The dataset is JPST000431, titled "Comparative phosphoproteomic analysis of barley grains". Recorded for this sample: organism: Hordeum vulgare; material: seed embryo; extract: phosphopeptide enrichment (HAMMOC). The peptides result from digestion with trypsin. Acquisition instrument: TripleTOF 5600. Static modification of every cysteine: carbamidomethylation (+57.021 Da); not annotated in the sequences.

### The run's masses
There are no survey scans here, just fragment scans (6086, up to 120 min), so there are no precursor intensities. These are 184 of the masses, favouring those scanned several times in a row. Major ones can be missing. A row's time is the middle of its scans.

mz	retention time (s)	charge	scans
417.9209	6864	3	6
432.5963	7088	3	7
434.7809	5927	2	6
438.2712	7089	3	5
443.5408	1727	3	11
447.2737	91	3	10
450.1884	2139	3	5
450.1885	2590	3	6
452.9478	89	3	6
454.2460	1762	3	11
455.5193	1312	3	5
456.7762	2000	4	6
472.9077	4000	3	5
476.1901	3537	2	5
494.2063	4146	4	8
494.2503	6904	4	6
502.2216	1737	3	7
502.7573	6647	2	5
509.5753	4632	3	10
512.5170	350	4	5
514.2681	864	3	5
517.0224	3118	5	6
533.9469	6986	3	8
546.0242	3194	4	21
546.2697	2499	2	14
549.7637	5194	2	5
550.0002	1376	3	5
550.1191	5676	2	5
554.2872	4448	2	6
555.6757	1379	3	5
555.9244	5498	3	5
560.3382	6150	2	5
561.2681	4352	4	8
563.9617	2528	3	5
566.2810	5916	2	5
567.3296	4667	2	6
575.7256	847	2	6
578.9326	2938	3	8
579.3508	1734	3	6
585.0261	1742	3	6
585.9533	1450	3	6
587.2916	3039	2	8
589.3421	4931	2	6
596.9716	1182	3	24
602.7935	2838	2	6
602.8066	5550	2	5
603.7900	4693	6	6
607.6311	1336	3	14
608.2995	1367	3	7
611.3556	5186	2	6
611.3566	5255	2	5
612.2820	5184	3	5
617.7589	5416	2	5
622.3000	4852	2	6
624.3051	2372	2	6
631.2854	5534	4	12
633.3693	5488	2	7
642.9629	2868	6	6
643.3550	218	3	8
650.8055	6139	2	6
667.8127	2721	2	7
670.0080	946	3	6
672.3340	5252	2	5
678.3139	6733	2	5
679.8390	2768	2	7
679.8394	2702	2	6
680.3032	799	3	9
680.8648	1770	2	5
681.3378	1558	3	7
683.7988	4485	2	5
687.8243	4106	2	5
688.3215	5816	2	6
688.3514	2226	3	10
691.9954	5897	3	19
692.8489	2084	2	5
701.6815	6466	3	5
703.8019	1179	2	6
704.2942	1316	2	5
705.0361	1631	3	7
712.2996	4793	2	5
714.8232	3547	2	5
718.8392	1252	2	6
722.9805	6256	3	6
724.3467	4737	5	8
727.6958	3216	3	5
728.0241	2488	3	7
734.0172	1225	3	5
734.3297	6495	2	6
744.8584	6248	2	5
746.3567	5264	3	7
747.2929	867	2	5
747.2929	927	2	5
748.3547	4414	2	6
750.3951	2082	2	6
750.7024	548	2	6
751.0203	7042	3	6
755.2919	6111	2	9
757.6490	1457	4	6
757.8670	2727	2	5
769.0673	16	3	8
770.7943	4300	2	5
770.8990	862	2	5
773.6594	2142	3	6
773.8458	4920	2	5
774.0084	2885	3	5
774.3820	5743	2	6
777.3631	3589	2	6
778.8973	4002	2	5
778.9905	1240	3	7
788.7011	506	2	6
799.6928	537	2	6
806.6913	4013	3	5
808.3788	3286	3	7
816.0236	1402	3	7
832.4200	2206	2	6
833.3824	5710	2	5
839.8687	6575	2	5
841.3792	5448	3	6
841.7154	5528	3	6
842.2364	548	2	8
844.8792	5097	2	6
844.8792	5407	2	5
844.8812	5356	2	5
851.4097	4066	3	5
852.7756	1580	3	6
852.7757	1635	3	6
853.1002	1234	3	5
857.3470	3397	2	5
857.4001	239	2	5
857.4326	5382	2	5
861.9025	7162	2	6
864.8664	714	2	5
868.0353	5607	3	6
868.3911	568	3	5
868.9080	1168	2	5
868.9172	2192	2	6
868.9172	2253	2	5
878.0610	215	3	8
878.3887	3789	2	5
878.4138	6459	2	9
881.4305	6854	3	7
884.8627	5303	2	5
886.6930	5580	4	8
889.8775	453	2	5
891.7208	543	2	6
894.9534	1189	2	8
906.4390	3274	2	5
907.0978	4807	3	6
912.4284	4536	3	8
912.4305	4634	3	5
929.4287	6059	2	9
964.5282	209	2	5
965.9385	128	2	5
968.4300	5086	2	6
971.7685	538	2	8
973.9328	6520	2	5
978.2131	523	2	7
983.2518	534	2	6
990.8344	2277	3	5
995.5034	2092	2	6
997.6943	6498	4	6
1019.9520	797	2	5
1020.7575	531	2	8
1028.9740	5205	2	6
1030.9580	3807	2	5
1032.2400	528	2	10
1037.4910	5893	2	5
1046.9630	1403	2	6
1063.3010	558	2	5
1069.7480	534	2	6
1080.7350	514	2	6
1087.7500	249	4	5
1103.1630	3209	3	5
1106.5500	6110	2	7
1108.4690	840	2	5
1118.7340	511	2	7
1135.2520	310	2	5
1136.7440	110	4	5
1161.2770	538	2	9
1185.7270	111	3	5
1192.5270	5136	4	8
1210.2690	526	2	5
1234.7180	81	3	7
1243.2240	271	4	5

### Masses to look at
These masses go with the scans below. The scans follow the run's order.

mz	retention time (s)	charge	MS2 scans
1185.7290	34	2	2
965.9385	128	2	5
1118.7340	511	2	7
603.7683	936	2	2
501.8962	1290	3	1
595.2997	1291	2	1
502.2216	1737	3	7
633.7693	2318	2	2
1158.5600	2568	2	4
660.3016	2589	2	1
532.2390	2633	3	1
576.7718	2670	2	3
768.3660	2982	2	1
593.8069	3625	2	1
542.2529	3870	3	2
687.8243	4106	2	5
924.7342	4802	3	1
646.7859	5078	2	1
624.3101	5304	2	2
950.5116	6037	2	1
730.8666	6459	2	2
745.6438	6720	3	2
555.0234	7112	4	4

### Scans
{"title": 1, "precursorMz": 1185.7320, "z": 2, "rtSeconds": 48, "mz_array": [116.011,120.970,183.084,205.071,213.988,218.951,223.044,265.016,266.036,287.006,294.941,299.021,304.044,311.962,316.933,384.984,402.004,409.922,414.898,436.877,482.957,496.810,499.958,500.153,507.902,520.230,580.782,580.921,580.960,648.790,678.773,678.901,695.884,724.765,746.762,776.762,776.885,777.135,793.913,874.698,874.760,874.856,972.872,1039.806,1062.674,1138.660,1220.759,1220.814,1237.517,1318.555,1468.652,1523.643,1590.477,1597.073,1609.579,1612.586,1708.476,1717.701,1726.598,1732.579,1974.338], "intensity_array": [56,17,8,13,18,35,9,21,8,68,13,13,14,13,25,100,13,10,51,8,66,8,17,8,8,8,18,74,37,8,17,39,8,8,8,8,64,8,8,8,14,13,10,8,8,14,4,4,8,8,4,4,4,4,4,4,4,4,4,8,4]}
Fragment matches: nothing assigned
Possible sequences: unknown

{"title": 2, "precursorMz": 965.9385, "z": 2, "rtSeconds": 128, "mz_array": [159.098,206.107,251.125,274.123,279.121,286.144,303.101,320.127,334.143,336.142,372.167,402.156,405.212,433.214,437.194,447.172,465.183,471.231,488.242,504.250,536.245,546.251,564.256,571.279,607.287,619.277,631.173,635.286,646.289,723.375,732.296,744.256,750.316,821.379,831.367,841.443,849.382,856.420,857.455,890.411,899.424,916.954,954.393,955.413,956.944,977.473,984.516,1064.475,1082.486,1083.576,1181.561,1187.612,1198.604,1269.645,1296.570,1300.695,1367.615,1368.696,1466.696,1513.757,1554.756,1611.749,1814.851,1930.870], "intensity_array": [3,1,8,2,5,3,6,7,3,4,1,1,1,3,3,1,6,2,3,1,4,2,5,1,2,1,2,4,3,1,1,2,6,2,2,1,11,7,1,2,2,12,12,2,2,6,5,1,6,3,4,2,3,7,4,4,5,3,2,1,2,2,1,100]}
Fragment matches:
ion	m/z
a2	251.125
b2	279.121
y2	320.127
b3	336.142
b4-H2O	447.172
b4	465.183
b5	564.256
a6	607.287
y5	631.173
b6	635.286
y6-H3PO4	646.289
b7-H2O	732.296
y6	744.256
b7	750.316
b8-H2O	831.367
b8	849.382
y8-H3PO4	856.420
b16-H2O^2+	890.411
b16^2+	899.424
parent-H3PO4^2+	916.954
y8	954.393
parent-H2O^2+	956.944
b9	977.473
y9-H3PO4	984.516
y9-H2O	1064.475
y9	1082.486
y10-H3PO4	1083.576
y10	1181.561
b11	1187.612
y11-H3PO4	1198.604
y12-H3PO4	1269.645
y11	1296.570
b12	1300.695
y12	1367.615
y13-H3PO4	1368.696
y13	1466.696
b15-H3PO4	1513.757
y15-H3PO4	1554.756
b15	1611.749
parent	1930.870
Possible sequences:
1) MFGEVADVKPLLS(ph)GSWD [favoured, 70%]
2) MFGEVADVKPLLSGS(ph)WD [outside chance, 25%]

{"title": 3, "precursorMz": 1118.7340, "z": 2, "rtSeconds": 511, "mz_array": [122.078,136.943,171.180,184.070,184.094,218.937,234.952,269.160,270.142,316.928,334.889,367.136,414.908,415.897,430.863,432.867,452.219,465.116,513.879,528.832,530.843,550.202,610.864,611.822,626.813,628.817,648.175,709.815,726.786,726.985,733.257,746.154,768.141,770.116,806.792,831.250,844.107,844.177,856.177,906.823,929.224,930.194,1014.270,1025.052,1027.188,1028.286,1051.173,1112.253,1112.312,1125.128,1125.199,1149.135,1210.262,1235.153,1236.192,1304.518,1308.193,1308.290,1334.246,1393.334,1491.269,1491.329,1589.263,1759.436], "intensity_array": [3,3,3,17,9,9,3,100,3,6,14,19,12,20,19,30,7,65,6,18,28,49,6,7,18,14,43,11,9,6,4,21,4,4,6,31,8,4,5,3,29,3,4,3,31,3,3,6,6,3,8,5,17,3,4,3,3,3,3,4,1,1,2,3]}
Fragment matches: nothing assigned
Possible sequences: unknown

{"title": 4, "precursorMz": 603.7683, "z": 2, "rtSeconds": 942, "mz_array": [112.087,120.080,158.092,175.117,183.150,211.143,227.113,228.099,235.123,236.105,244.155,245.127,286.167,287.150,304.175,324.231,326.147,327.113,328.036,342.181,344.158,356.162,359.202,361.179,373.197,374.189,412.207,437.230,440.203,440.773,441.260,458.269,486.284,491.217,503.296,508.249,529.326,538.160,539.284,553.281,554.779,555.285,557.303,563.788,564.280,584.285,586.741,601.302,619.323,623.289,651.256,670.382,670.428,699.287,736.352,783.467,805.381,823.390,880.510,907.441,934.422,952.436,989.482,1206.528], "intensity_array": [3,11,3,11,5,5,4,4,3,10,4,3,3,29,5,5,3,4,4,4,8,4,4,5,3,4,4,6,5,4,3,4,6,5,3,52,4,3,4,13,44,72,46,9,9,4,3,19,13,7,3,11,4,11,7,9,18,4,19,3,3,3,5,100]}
Fragment matches:
ion	m/z
imm R-NH3	112.087
imm F	120.080
y1-NH3	158.092
y1	175.117
b2-H2O	286.167
b2-NH3	287.150
b2	304.175
y3-NH3	344.158
y3	361.179
b3-H3PO4	373.197
b4-H3PO4	486.284
y4-NH3	491.217
y4	508.249
parent-H3PO4^2+	554.779
b5-H3PO4	601.302
y5	623.289
b5	699.287
y6	736.352
y7-H3PO4	805.381
b8-H3PO4	934.422
parent	1206.528
Possible sequences:
1) FRS(ph)LDFGER [secure, 99%]

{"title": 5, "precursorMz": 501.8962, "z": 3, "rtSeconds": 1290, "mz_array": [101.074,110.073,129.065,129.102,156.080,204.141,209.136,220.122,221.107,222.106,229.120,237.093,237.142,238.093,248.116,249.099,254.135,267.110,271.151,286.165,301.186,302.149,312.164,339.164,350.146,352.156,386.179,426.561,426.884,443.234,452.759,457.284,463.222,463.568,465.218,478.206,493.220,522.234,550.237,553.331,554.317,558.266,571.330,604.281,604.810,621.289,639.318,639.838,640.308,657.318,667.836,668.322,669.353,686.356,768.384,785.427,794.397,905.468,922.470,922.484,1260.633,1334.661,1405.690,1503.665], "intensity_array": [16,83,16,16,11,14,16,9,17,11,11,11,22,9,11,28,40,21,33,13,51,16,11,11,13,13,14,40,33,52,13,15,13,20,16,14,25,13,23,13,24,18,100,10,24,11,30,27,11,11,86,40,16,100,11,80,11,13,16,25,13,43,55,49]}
Fragment matches:
ion	m/z
imm H	110.073
b2	129.065
y1-H2O	129.102
internal NR	271.151
y5^2+	286.165
y3	301.186
internal DNR	386.179
y4	457.284
y5	571.330
y11^2+	604.810
y12-H3PO4^2+	639.318
y13-H3PO4^2+	667.836
y6	686.356
y7	785.427
y8-NH3	905.468
y8	922.484
y13-H3PO4	1334.661
parent	1503.665
Possible sequences:
1) AGS(ph)GTQHVDNRPGK [secure, 98%]

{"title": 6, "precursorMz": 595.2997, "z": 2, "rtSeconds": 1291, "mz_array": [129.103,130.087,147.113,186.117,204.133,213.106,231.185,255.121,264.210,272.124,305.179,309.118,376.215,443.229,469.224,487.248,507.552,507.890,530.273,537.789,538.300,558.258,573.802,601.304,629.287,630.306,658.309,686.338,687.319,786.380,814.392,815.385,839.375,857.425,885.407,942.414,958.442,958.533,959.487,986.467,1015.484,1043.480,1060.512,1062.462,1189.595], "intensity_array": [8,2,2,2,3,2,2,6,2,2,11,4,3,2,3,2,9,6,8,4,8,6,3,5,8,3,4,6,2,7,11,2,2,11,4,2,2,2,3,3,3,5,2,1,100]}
Fragment matches:
ion	m/z
y1-H2O	129.103
y1-NH3	130.087
y1	147.113
y2	204.133
y3	305.179
y4	376.215
b5-H2O	469.224
y5-NH3	487.248
y12^2+	537.789
b6	558.258
a7	601.304
b7	629.287
y8-NH3	686.338
a9	786.380
b9	814.392
b10	885.407
b11	986.467
a12	1015.484
b12	1043.480
Possible sequences:
1) DRASGAAGQATGK [secure, 99%]

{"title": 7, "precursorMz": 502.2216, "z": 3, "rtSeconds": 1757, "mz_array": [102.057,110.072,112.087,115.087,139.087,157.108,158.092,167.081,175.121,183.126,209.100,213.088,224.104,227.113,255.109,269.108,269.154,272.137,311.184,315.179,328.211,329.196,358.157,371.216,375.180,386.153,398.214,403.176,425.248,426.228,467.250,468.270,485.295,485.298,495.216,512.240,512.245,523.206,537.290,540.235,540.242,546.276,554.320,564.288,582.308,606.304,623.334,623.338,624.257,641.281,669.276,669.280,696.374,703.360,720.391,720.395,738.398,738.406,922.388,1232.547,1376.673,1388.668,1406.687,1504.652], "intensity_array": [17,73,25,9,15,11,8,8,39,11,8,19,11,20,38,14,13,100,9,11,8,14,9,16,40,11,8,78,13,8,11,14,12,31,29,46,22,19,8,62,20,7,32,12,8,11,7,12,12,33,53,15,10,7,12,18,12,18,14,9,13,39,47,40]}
Fragment matches:
ion	m/z
imm E	102.057
imm H	110.072
imm R-NH3	112.087
y1-H2O	157.108
y1-NH3	158.092
y1	175.121
b2-NH3	255.109
internal MH	269.108
b2	272.137
internal PGR	311.184
y3-NH3	371.216
a3	375.180
b3-NH3	386.153
b3	403.176
y4-NH3	468.270
y4	485.295
a4	512.240
b4-NH3	523.206
b4	540.235
y5-H3PO4	554.320
a5	641.281
b5	669.276
y7-H3PO4	738.398
b8-H3PO4	922.388
b11-H3PO4	1232.547
parent	1504.652
Possible sequences:
1) RDMHEPSS(ph)PGRR [favoured, 70%]
2) RDMHEPS(ph)SPGRR [outside chance, 30%]

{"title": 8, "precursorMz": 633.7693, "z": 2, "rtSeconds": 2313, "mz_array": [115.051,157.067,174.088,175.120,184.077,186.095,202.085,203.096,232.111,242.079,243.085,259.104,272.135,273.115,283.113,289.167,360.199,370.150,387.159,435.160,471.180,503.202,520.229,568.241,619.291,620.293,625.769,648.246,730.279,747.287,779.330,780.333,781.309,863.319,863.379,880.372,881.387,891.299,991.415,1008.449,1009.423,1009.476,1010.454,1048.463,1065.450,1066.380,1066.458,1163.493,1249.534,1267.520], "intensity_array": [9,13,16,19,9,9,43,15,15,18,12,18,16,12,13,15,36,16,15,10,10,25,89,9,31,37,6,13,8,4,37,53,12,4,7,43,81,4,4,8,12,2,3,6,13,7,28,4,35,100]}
Fragment matches:
ion	m/z
a2	174.088
y1	175.120
b2	202.085
b3-NH3	242.079
b3	259.104
y2-NH3	272.135
y2	289.167
y3	360.199
b4	387.159
b5-NH3	471.180
y4-NH3	503.202
y4	520.229
y10-NH3^2+	568.241
y5	619.291
b6	648.246
b7-NH3	730.279
y6	779.330
y7	880.372
y8-NH3	991.415
y8	1008.449
y9	1065.450
Possible sequences:
1) NSGQTCVCANR [secure, 99%]

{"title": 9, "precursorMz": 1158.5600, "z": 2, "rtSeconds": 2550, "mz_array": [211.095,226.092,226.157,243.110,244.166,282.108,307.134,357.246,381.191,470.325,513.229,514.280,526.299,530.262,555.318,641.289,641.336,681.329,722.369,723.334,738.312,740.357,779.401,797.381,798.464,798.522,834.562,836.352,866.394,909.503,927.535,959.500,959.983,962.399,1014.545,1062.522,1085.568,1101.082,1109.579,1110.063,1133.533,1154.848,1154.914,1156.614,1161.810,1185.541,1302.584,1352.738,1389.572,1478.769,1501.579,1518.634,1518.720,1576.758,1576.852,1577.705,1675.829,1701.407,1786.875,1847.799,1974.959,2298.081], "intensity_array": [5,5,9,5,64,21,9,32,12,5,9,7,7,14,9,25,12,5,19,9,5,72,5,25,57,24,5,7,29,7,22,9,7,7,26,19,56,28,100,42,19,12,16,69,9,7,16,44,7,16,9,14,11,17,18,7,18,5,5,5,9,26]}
Fragment matches:
ion	m/z
y2-H2O	226.157
internal NQ	243.110
y2	244.166
b3-H2O	282.108
y3	357.246
y4	470.325
b5	513.229
b6	641.289
b7-NH3	723.334
b7	740.357
b8	797.381
y8	798.464
b9-H3PO4	866.394
y9-H2O	909.503
y10	1014.545
b11-H3PO4	1062.522
y11	1085.568
parent-H3PO4^2+	1109.579
y12	1156.614
b13	1302.584
y14	1352.738
y16-H3PO4	1478.769
b15	1518.634
y16	1576.758
y17	1675.829
y18-NH3	1786.875
b21-H3PO4	1974.959
Possible sequences:
1) DPSVNQVGS(ph)PVAASEPSGSILPK [secure, 99%]

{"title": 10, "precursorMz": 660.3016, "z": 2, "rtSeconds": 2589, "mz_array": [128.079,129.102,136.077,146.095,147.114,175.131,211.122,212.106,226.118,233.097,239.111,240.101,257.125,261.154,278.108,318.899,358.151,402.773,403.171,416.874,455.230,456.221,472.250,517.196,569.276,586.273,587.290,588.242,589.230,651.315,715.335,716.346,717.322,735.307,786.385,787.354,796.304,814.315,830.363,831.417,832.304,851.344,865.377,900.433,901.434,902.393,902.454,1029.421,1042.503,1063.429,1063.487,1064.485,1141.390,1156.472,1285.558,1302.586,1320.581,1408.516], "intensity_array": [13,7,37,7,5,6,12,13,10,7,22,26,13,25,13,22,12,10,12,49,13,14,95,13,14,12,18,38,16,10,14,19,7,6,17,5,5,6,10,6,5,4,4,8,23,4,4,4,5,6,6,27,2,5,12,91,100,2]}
Fragment matches:
ion	m/z
y1-H2O	129.102
imm Y	136.077
y1	147.114
b2-H2O	239.111
b2-NH3	240.101
b2	257.125
y2	261.154
y4-NH3	455.230
y4	472.250
b4-NH3	517.196
y5-NH3	569.276
b5-NH3	588.242
y6	715.335
y7	786.385
y8	900.433
y9	1063.487
b10-NH3	1156.472
Possible sequences:
1) QQYNAENPNNK [secure, 99%]

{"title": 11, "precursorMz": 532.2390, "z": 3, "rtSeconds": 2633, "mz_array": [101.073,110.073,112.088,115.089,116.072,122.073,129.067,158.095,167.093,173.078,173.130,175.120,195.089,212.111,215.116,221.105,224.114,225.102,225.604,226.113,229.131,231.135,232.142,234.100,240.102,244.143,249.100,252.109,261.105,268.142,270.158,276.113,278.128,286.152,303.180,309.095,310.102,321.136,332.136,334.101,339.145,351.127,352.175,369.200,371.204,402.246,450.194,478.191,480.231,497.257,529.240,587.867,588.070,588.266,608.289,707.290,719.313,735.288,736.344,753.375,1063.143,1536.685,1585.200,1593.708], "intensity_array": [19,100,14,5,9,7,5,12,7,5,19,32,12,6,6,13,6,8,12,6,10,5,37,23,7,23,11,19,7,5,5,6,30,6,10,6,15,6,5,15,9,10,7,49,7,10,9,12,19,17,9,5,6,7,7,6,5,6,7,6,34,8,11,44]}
Fragment matches: nothing assigned
Possible sequences: none found

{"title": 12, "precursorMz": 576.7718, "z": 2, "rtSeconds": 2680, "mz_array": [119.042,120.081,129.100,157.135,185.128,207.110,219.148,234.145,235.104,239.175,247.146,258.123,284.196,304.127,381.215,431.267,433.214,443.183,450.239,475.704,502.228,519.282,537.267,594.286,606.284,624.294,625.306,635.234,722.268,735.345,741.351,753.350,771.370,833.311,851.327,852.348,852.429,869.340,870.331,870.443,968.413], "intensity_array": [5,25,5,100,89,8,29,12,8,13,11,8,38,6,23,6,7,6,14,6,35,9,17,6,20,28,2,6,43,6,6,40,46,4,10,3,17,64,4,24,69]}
Fragment matches:
ion	m/z
imm F	120.081
a2	157.135
b2	185.128
internal VF-CO	219.148
y2	234.145
internal VF	247.146
b3	284.196
y3	381.215
b4	431.267
y4-H3PO4	450.239
y8-H2O^2+	475.704
y5-H3PO4	537.267
y6-H3PO4	624.294
y5	635.234
y6	722.268
y7-H3PO4	771.370
y7-H2O	851.327
y7	869.340
y8-H3PO4	870.443
y8	968.413
Possible sequences:
1) ALVFSSS(ph)FSK [probable, 85%]
2) ALVFSS(ph)SFSK [outside chance, 10%]

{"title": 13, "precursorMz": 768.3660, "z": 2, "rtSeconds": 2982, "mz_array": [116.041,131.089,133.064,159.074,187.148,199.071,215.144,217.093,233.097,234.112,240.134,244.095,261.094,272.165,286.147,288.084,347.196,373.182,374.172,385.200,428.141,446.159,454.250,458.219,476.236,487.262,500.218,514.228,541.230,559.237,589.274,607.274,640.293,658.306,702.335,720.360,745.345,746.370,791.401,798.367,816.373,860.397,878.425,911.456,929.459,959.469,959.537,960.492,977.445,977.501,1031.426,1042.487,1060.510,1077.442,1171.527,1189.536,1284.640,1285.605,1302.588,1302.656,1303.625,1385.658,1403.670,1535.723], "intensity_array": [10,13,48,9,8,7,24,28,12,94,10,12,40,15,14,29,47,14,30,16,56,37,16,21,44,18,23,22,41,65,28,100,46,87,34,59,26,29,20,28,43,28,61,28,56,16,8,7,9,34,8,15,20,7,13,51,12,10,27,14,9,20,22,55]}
Fragment matches:
ion	m/z
b2	159.074
y2	234.112
internal ADG	244.095
internal DGD	288.084
y3	347.196
b5-H2O	428.141
b5	446.159
y4-H2O	458.219
y4	476.236
internal IMEL	487.262
b6-H2O	541.230
b6	559.237
y5-H2O	589.274
y5	607.274
b7-H2O	640.293
b7	658.306
y6	720.360
b8	745.345
y7	791.401
b9-H2O	798.367
b9	816.373
y8	878.425
b10-H2O	911.456
b10	929.459
y9-H2O	959.469
y9	977.501
b11-H2O	1042.487
b11	1060.510
b12-H2O	1171.527
b12	1189.536
b14-H2O	1385.658
b14	1403.670
parent	1535.723
Possible sequences:
1) SADGDIVSAIMELTN [secure, 99%]

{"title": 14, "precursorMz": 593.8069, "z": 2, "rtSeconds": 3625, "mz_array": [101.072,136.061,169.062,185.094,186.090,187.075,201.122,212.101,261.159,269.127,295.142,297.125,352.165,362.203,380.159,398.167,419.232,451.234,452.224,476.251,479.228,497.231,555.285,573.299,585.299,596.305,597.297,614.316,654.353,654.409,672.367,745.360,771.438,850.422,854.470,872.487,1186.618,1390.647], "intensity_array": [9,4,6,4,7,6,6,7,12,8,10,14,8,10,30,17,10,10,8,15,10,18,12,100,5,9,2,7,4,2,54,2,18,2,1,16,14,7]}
Fragment matches:
ion	m/z
imm Q	101.072
b2-H2O	169.062
internal GQ	186.090
y3	261.159
y4	362.203
b4-H2O	398.167
y5	419.232
y6	476.251
b5-H2O	497.231
y7-H2O	555.285
y7	573.299
parent-NH3^2+	585.299
b6-H2O	596.305
b6-NH3	597.297
b6	614.316
y8-H2O	654.353
y8	672.367
y9	771.438
y10-H2O	854.470
y10	872.487
Possible sequences:
1) EGQTVVPGGTGGK [secure, 99%]

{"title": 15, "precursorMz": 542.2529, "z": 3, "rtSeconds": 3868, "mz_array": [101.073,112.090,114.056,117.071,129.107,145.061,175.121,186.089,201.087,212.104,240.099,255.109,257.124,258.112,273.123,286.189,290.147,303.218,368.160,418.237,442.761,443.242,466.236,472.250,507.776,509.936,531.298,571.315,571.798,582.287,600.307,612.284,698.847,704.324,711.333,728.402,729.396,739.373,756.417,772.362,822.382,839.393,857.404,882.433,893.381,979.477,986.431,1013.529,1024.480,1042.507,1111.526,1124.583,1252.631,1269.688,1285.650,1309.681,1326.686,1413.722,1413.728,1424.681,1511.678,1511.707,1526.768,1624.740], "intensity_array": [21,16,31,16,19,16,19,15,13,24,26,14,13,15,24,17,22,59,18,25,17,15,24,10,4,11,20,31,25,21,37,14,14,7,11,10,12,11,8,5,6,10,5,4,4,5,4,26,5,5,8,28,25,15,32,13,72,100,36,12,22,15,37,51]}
Fragment matches:
ion	m/z
imm Q	101.073
b1	114.056
internal SG	145.061
internal GQ	186.089
b2	201.087
b3-H2O	240.099
internal SGQ-H2O	255.109
internal QQ	257.124
b3	258.112
internal SGQ	273.123
y2-NH3	286.189
y2	303.218
b4-H2O	368.160
y3	418.237
y7-H3PO4^2+	442.761
y9-H3PO4^2+	571.315
y11-NH3^2+	704.324
y6-H3PO4	728.402
y8-H3PO4	1013.529
y8	1111.526
y10-H3PO4	1269.688
y11-H3PO4	1326.686
y12-H3PO4	1413.722
y11	1424.681
y12	1511.707
Possible sequences:
1) (ac)-ASGQQERS(ph)QLDRK [secure, 98%]

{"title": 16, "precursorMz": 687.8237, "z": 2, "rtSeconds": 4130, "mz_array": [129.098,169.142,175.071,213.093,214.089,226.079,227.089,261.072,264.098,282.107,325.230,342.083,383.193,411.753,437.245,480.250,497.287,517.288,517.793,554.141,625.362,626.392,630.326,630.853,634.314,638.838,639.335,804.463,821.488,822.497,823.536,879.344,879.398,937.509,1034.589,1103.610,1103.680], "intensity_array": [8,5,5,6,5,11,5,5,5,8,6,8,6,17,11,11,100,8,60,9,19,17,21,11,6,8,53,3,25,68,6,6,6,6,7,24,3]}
Fragment matches:
ion	m/z
b2	175.071
y3-NH3	383.193
y4-NH3	480.250
y4	497.287
y9^2+	517.288
b5	554.141
y5	625.362
parent-H3PO4^2+	638.838
y7-NH3	804.463
y7	821.488
Possible sequences:
1) SSS(ph)PDPVKPPQR [uncertain, 60%]
2) S(ph)SSPDPVKPPQR [outside chance, 20%]
3) SS(ph)SPDPVKPPQR [outside chance, 10%]

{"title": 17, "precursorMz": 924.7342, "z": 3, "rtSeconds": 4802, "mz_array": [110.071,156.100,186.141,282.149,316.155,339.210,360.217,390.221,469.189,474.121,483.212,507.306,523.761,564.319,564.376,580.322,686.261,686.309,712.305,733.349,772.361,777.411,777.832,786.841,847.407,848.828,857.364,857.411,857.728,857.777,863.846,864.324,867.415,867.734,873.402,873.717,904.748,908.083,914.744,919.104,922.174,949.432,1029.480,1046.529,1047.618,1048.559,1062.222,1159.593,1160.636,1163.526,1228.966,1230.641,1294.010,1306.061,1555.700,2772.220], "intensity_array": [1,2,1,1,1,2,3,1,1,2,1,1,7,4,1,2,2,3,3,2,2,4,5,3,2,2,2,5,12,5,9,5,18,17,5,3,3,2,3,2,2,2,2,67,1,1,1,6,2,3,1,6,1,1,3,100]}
Fragment matches: nothing assigned
Possible sequences: none found

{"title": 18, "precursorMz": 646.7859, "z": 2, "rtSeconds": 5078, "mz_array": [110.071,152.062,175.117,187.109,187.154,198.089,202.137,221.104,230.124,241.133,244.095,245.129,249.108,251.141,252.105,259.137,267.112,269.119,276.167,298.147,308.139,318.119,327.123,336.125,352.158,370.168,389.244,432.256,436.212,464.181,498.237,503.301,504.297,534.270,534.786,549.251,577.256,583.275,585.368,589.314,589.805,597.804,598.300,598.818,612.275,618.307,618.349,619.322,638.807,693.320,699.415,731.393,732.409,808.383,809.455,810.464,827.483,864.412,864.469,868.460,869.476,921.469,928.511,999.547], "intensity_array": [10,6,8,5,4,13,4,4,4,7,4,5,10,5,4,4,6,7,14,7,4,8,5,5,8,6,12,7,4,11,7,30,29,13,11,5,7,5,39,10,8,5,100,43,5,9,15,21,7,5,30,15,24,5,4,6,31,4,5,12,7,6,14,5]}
Fragment matches:
ion	m/z
imm H	110.071
y1	175.117
b3-H3PO4	198.089
y2-NH3	245.129
y4	432.256
b5-H3PO4	464.181
y5	503.301
parent-H3PO4^2+	597.804
y7	731.393
y8	868.460
Possible sequences:
1) AGS(ph)EHIDAGLSR [secure, 99%]

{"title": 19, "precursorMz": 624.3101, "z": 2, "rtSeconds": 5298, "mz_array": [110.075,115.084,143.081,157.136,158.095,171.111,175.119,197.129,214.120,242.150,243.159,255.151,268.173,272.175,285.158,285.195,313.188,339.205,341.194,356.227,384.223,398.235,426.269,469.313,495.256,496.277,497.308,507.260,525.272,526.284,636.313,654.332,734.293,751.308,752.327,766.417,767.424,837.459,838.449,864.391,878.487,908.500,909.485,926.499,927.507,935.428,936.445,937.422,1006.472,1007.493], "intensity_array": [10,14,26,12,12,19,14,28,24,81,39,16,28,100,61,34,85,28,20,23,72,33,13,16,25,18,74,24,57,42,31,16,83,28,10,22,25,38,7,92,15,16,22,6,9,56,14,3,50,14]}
Fragment matches:
ion	m/z
b2	143.081
y1-NH3	158.095
y1	175.119
b3	242.150
y2	272.175
b4	313.188
internal IQP	339.205
y3-H3PO4	341.194
a5	356.227
b5	384.223
a6	469.313
b6	497.308
y5-H3PO4	525.272
y6-NH3	734.293
y6	751.308
y7-H3PO4	766.417
y8-H3PO4	837.459
y7	864.391
b10-H3PO4	878.487
y9-H3PO4	908.500
y8	935.428
y9	1006.472
Possible sequences:
1) AAVAAIQPSS(ph)PR [probable, 90%]
2) AAVAAIQPS(ph)SPR [outside chance, 5%]

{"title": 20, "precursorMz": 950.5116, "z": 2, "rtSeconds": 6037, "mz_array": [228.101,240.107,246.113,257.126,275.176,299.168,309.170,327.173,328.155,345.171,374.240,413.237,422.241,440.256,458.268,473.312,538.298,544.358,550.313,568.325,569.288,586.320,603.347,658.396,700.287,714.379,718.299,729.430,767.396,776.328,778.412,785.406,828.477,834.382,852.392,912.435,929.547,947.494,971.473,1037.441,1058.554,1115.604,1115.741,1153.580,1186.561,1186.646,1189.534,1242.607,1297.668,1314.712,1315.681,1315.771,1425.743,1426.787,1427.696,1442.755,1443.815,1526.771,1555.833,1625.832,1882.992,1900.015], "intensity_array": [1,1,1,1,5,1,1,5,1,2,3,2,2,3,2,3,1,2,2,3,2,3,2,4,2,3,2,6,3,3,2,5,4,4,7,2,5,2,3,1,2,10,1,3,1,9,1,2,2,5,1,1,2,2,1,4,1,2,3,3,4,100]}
Fragment matches:
ion	m/z
b3-H2O	228.101
b3	246.113
internal QAG	257.126
y3	275.176
b4	345.171
y4	374.240
b5-H2O	440.256
b5	458.268
y5	473.312
b6-NH3	569.288
b6	586.320
y7	658.396
b7	714.379
y8	729.430
b8-H2O	767.396
y16^2+	778.412
b8	785.406
y10	929.547
b10	971.473
y12	1115.604
b12-H2O	1153.580
y13	1186.646
y14-NH3	1297.668
y14	1314.712
y15-NH3	1425.743
b15	1427.696
y15	1442.755
b16	1526.771
y16	1555.833
b17	1625.832
parent	1900.015
Possible sequences:
1) TGSVLQQAGETVANAVVGAK [secure, 99%]

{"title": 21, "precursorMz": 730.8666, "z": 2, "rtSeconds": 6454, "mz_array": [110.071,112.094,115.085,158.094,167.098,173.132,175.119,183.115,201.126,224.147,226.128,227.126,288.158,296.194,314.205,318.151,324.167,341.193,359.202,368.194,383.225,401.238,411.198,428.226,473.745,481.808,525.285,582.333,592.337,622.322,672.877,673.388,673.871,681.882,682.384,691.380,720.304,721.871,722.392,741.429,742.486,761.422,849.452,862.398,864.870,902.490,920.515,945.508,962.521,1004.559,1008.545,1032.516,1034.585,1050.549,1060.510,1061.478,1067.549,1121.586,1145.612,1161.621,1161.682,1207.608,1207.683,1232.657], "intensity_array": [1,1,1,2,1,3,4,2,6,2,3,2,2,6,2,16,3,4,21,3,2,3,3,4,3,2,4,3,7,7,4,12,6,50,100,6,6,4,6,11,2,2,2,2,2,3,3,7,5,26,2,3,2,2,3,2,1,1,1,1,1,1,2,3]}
Fragment matches:
ion	m/z
y1-NH3	158.094
a2	173.132
y1	175.119
b2-H2O	183.115
b2	201.126
b3-H2O	296.194
b3	314.205
y3-H2O	341.193
y3	359.202
b4-H2O	383.225
b4	401.238
y4-H3PO4	428.226
y5-H3PO4	525.285
y6-H3PO4	622.322
parent-H3PO4^2+	681.882
y6	720.304
parent-H2O^2+	721.871
b7	741.429
y9-H3PO4	962.521
b10-H3PO4	1004.559
y9	1060.510
Possible sequences:
1) LSLSPSRPPS(ph)PSR [secure, 99%]

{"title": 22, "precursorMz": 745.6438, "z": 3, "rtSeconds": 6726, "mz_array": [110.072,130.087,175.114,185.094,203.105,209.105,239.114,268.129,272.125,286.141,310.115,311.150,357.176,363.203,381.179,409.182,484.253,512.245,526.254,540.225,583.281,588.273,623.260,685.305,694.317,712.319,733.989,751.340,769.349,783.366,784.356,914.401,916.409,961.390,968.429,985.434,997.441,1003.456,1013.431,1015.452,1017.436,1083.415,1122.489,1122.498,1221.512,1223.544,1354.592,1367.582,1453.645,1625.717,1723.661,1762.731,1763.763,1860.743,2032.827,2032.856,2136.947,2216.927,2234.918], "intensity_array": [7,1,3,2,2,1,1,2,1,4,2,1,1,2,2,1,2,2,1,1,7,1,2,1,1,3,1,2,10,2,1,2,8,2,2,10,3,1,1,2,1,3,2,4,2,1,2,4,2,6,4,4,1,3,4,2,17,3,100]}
Fragment matches:
ion	m/z
imm H	110.072
b2-H2O	185.094
b2	203.105
internal AH	209.105
internal TH	239.114
internal GDV	272.125
b3-H2O	286.141
internal HGD	310.115
b4-H2O	357.176
y3	363.203
internal HGDV	409.182
a5	484.253
b5	512.245
y4	526.254
y5	583.281
y6-H2O	694.317
y6	712.319
y7-H2O	751.340
y7	769.349
b8	783.366
b9	914.401
y8	916.409
y9-H3PO4	985.434
b10-H2O	997.441
b10	1015.452
y9	1083.415
y10-H3PO4	1122.498
b12-H3PO4	1221.512
y11-H3PO4	1223.544
y12-H3PO4	1354.592
y13-H3PO4	1453.645
y15-H3PO4	1625.717
y15	1723.661
y16-H3PO4	1762.731
y16	1860.743
y18	2032.827
parent	2234.918
Possible sequences:
1) TTTAHGDVMTHS(ph)FGEGYSTR [secure, 99%]

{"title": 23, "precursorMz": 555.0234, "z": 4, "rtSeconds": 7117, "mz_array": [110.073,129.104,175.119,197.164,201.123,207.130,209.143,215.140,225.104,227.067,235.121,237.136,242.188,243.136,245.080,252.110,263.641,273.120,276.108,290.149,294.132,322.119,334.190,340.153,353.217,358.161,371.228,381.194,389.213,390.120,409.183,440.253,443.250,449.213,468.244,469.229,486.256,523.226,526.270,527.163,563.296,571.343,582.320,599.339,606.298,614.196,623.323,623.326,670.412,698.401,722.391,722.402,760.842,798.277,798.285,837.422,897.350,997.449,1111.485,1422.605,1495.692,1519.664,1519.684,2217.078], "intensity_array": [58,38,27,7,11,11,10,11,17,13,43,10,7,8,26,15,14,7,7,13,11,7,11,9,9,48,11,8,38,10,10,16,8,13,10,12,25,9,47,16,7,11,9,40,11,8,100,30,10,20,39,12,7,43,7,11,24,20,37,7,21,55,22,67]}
Fragment matches:
ion	m/z
imm H	110.073
y1	175.119
b4-NH3^2+	235.121
internal HV	237.136
b2	242.188
internal HN	252.110
y4^2+	263.641
y2-NH3	273.120
y2	290.149
b3-H2O	353.217
internal LED	358.161
b3	371.228
y3	389.213
internal PSSH	409.183
internal DVPH	449.213
b4-H2O	468.244
b4-NH3	469.229
b4	486.256
internal PSSHN	523.226
y4	526.270
internal HNCD	527.163
a5	571.343
b5-NH3	582.320
b5	599.339
y5-NH3	606.298
y5	623.326
a6	670.412
b6	698.401
y6	722.391
y7	837.422
y8	997.449
y9	1111.485
y12	1422.605
b13	1495.692
y13	1519.664
parent	2217.078
Possible sequences:
1) KLEDIVPSSHNCDVPHVDR [secure, 99%]

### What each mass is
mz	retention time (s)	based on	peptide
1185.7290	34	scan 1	unknown
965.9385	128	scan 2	MFGEVADVKPLLS(ph)GSWD (site uncertain)
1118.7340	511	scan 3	unknown
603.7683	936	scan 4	FRS(ph)LDFGER
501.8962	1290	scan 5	AGS(ph)GTQHVDNRPGK
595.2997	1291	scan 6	DRASGAAGQATGK
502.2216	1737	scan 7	RDMHEPSS(ph)PGRR (site uncertain)
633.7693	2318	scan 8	NSGQTCVCANR
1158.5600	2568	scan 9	DPSVNQVGS(ph)PVAASEPSGSILPK
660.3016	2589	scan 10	QQYNAENPNNK
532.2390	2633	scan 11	unknown
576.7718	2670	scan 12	ALVFSSS(ph)FSK (site uncertain)
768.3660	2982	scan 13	SADGDIVSAIMELTN
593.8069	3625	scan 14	EGQTVVPGGTGGK
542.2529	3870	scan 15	(ac)-ASGQQERS(ph)QLDRK
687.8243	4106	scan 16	SSS(ph)PDPVKPPQR (site uncertain)
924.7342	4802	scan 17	unknown
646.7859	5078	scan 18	AGS(ph)EHIDAGLSR
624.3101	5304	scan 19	AAVAAIQPSS(ph)PR (site uncertain)
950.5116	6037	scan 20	TGSVLQQAGETVANAVVGAK
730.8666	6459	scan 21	LSLSPSRPPS(ph)PSR
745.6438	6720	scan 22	TTTAHGDVMTHS(ph)FGEGYSTR
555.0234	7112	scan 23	KLEDIVPSSHNCDVPHVDR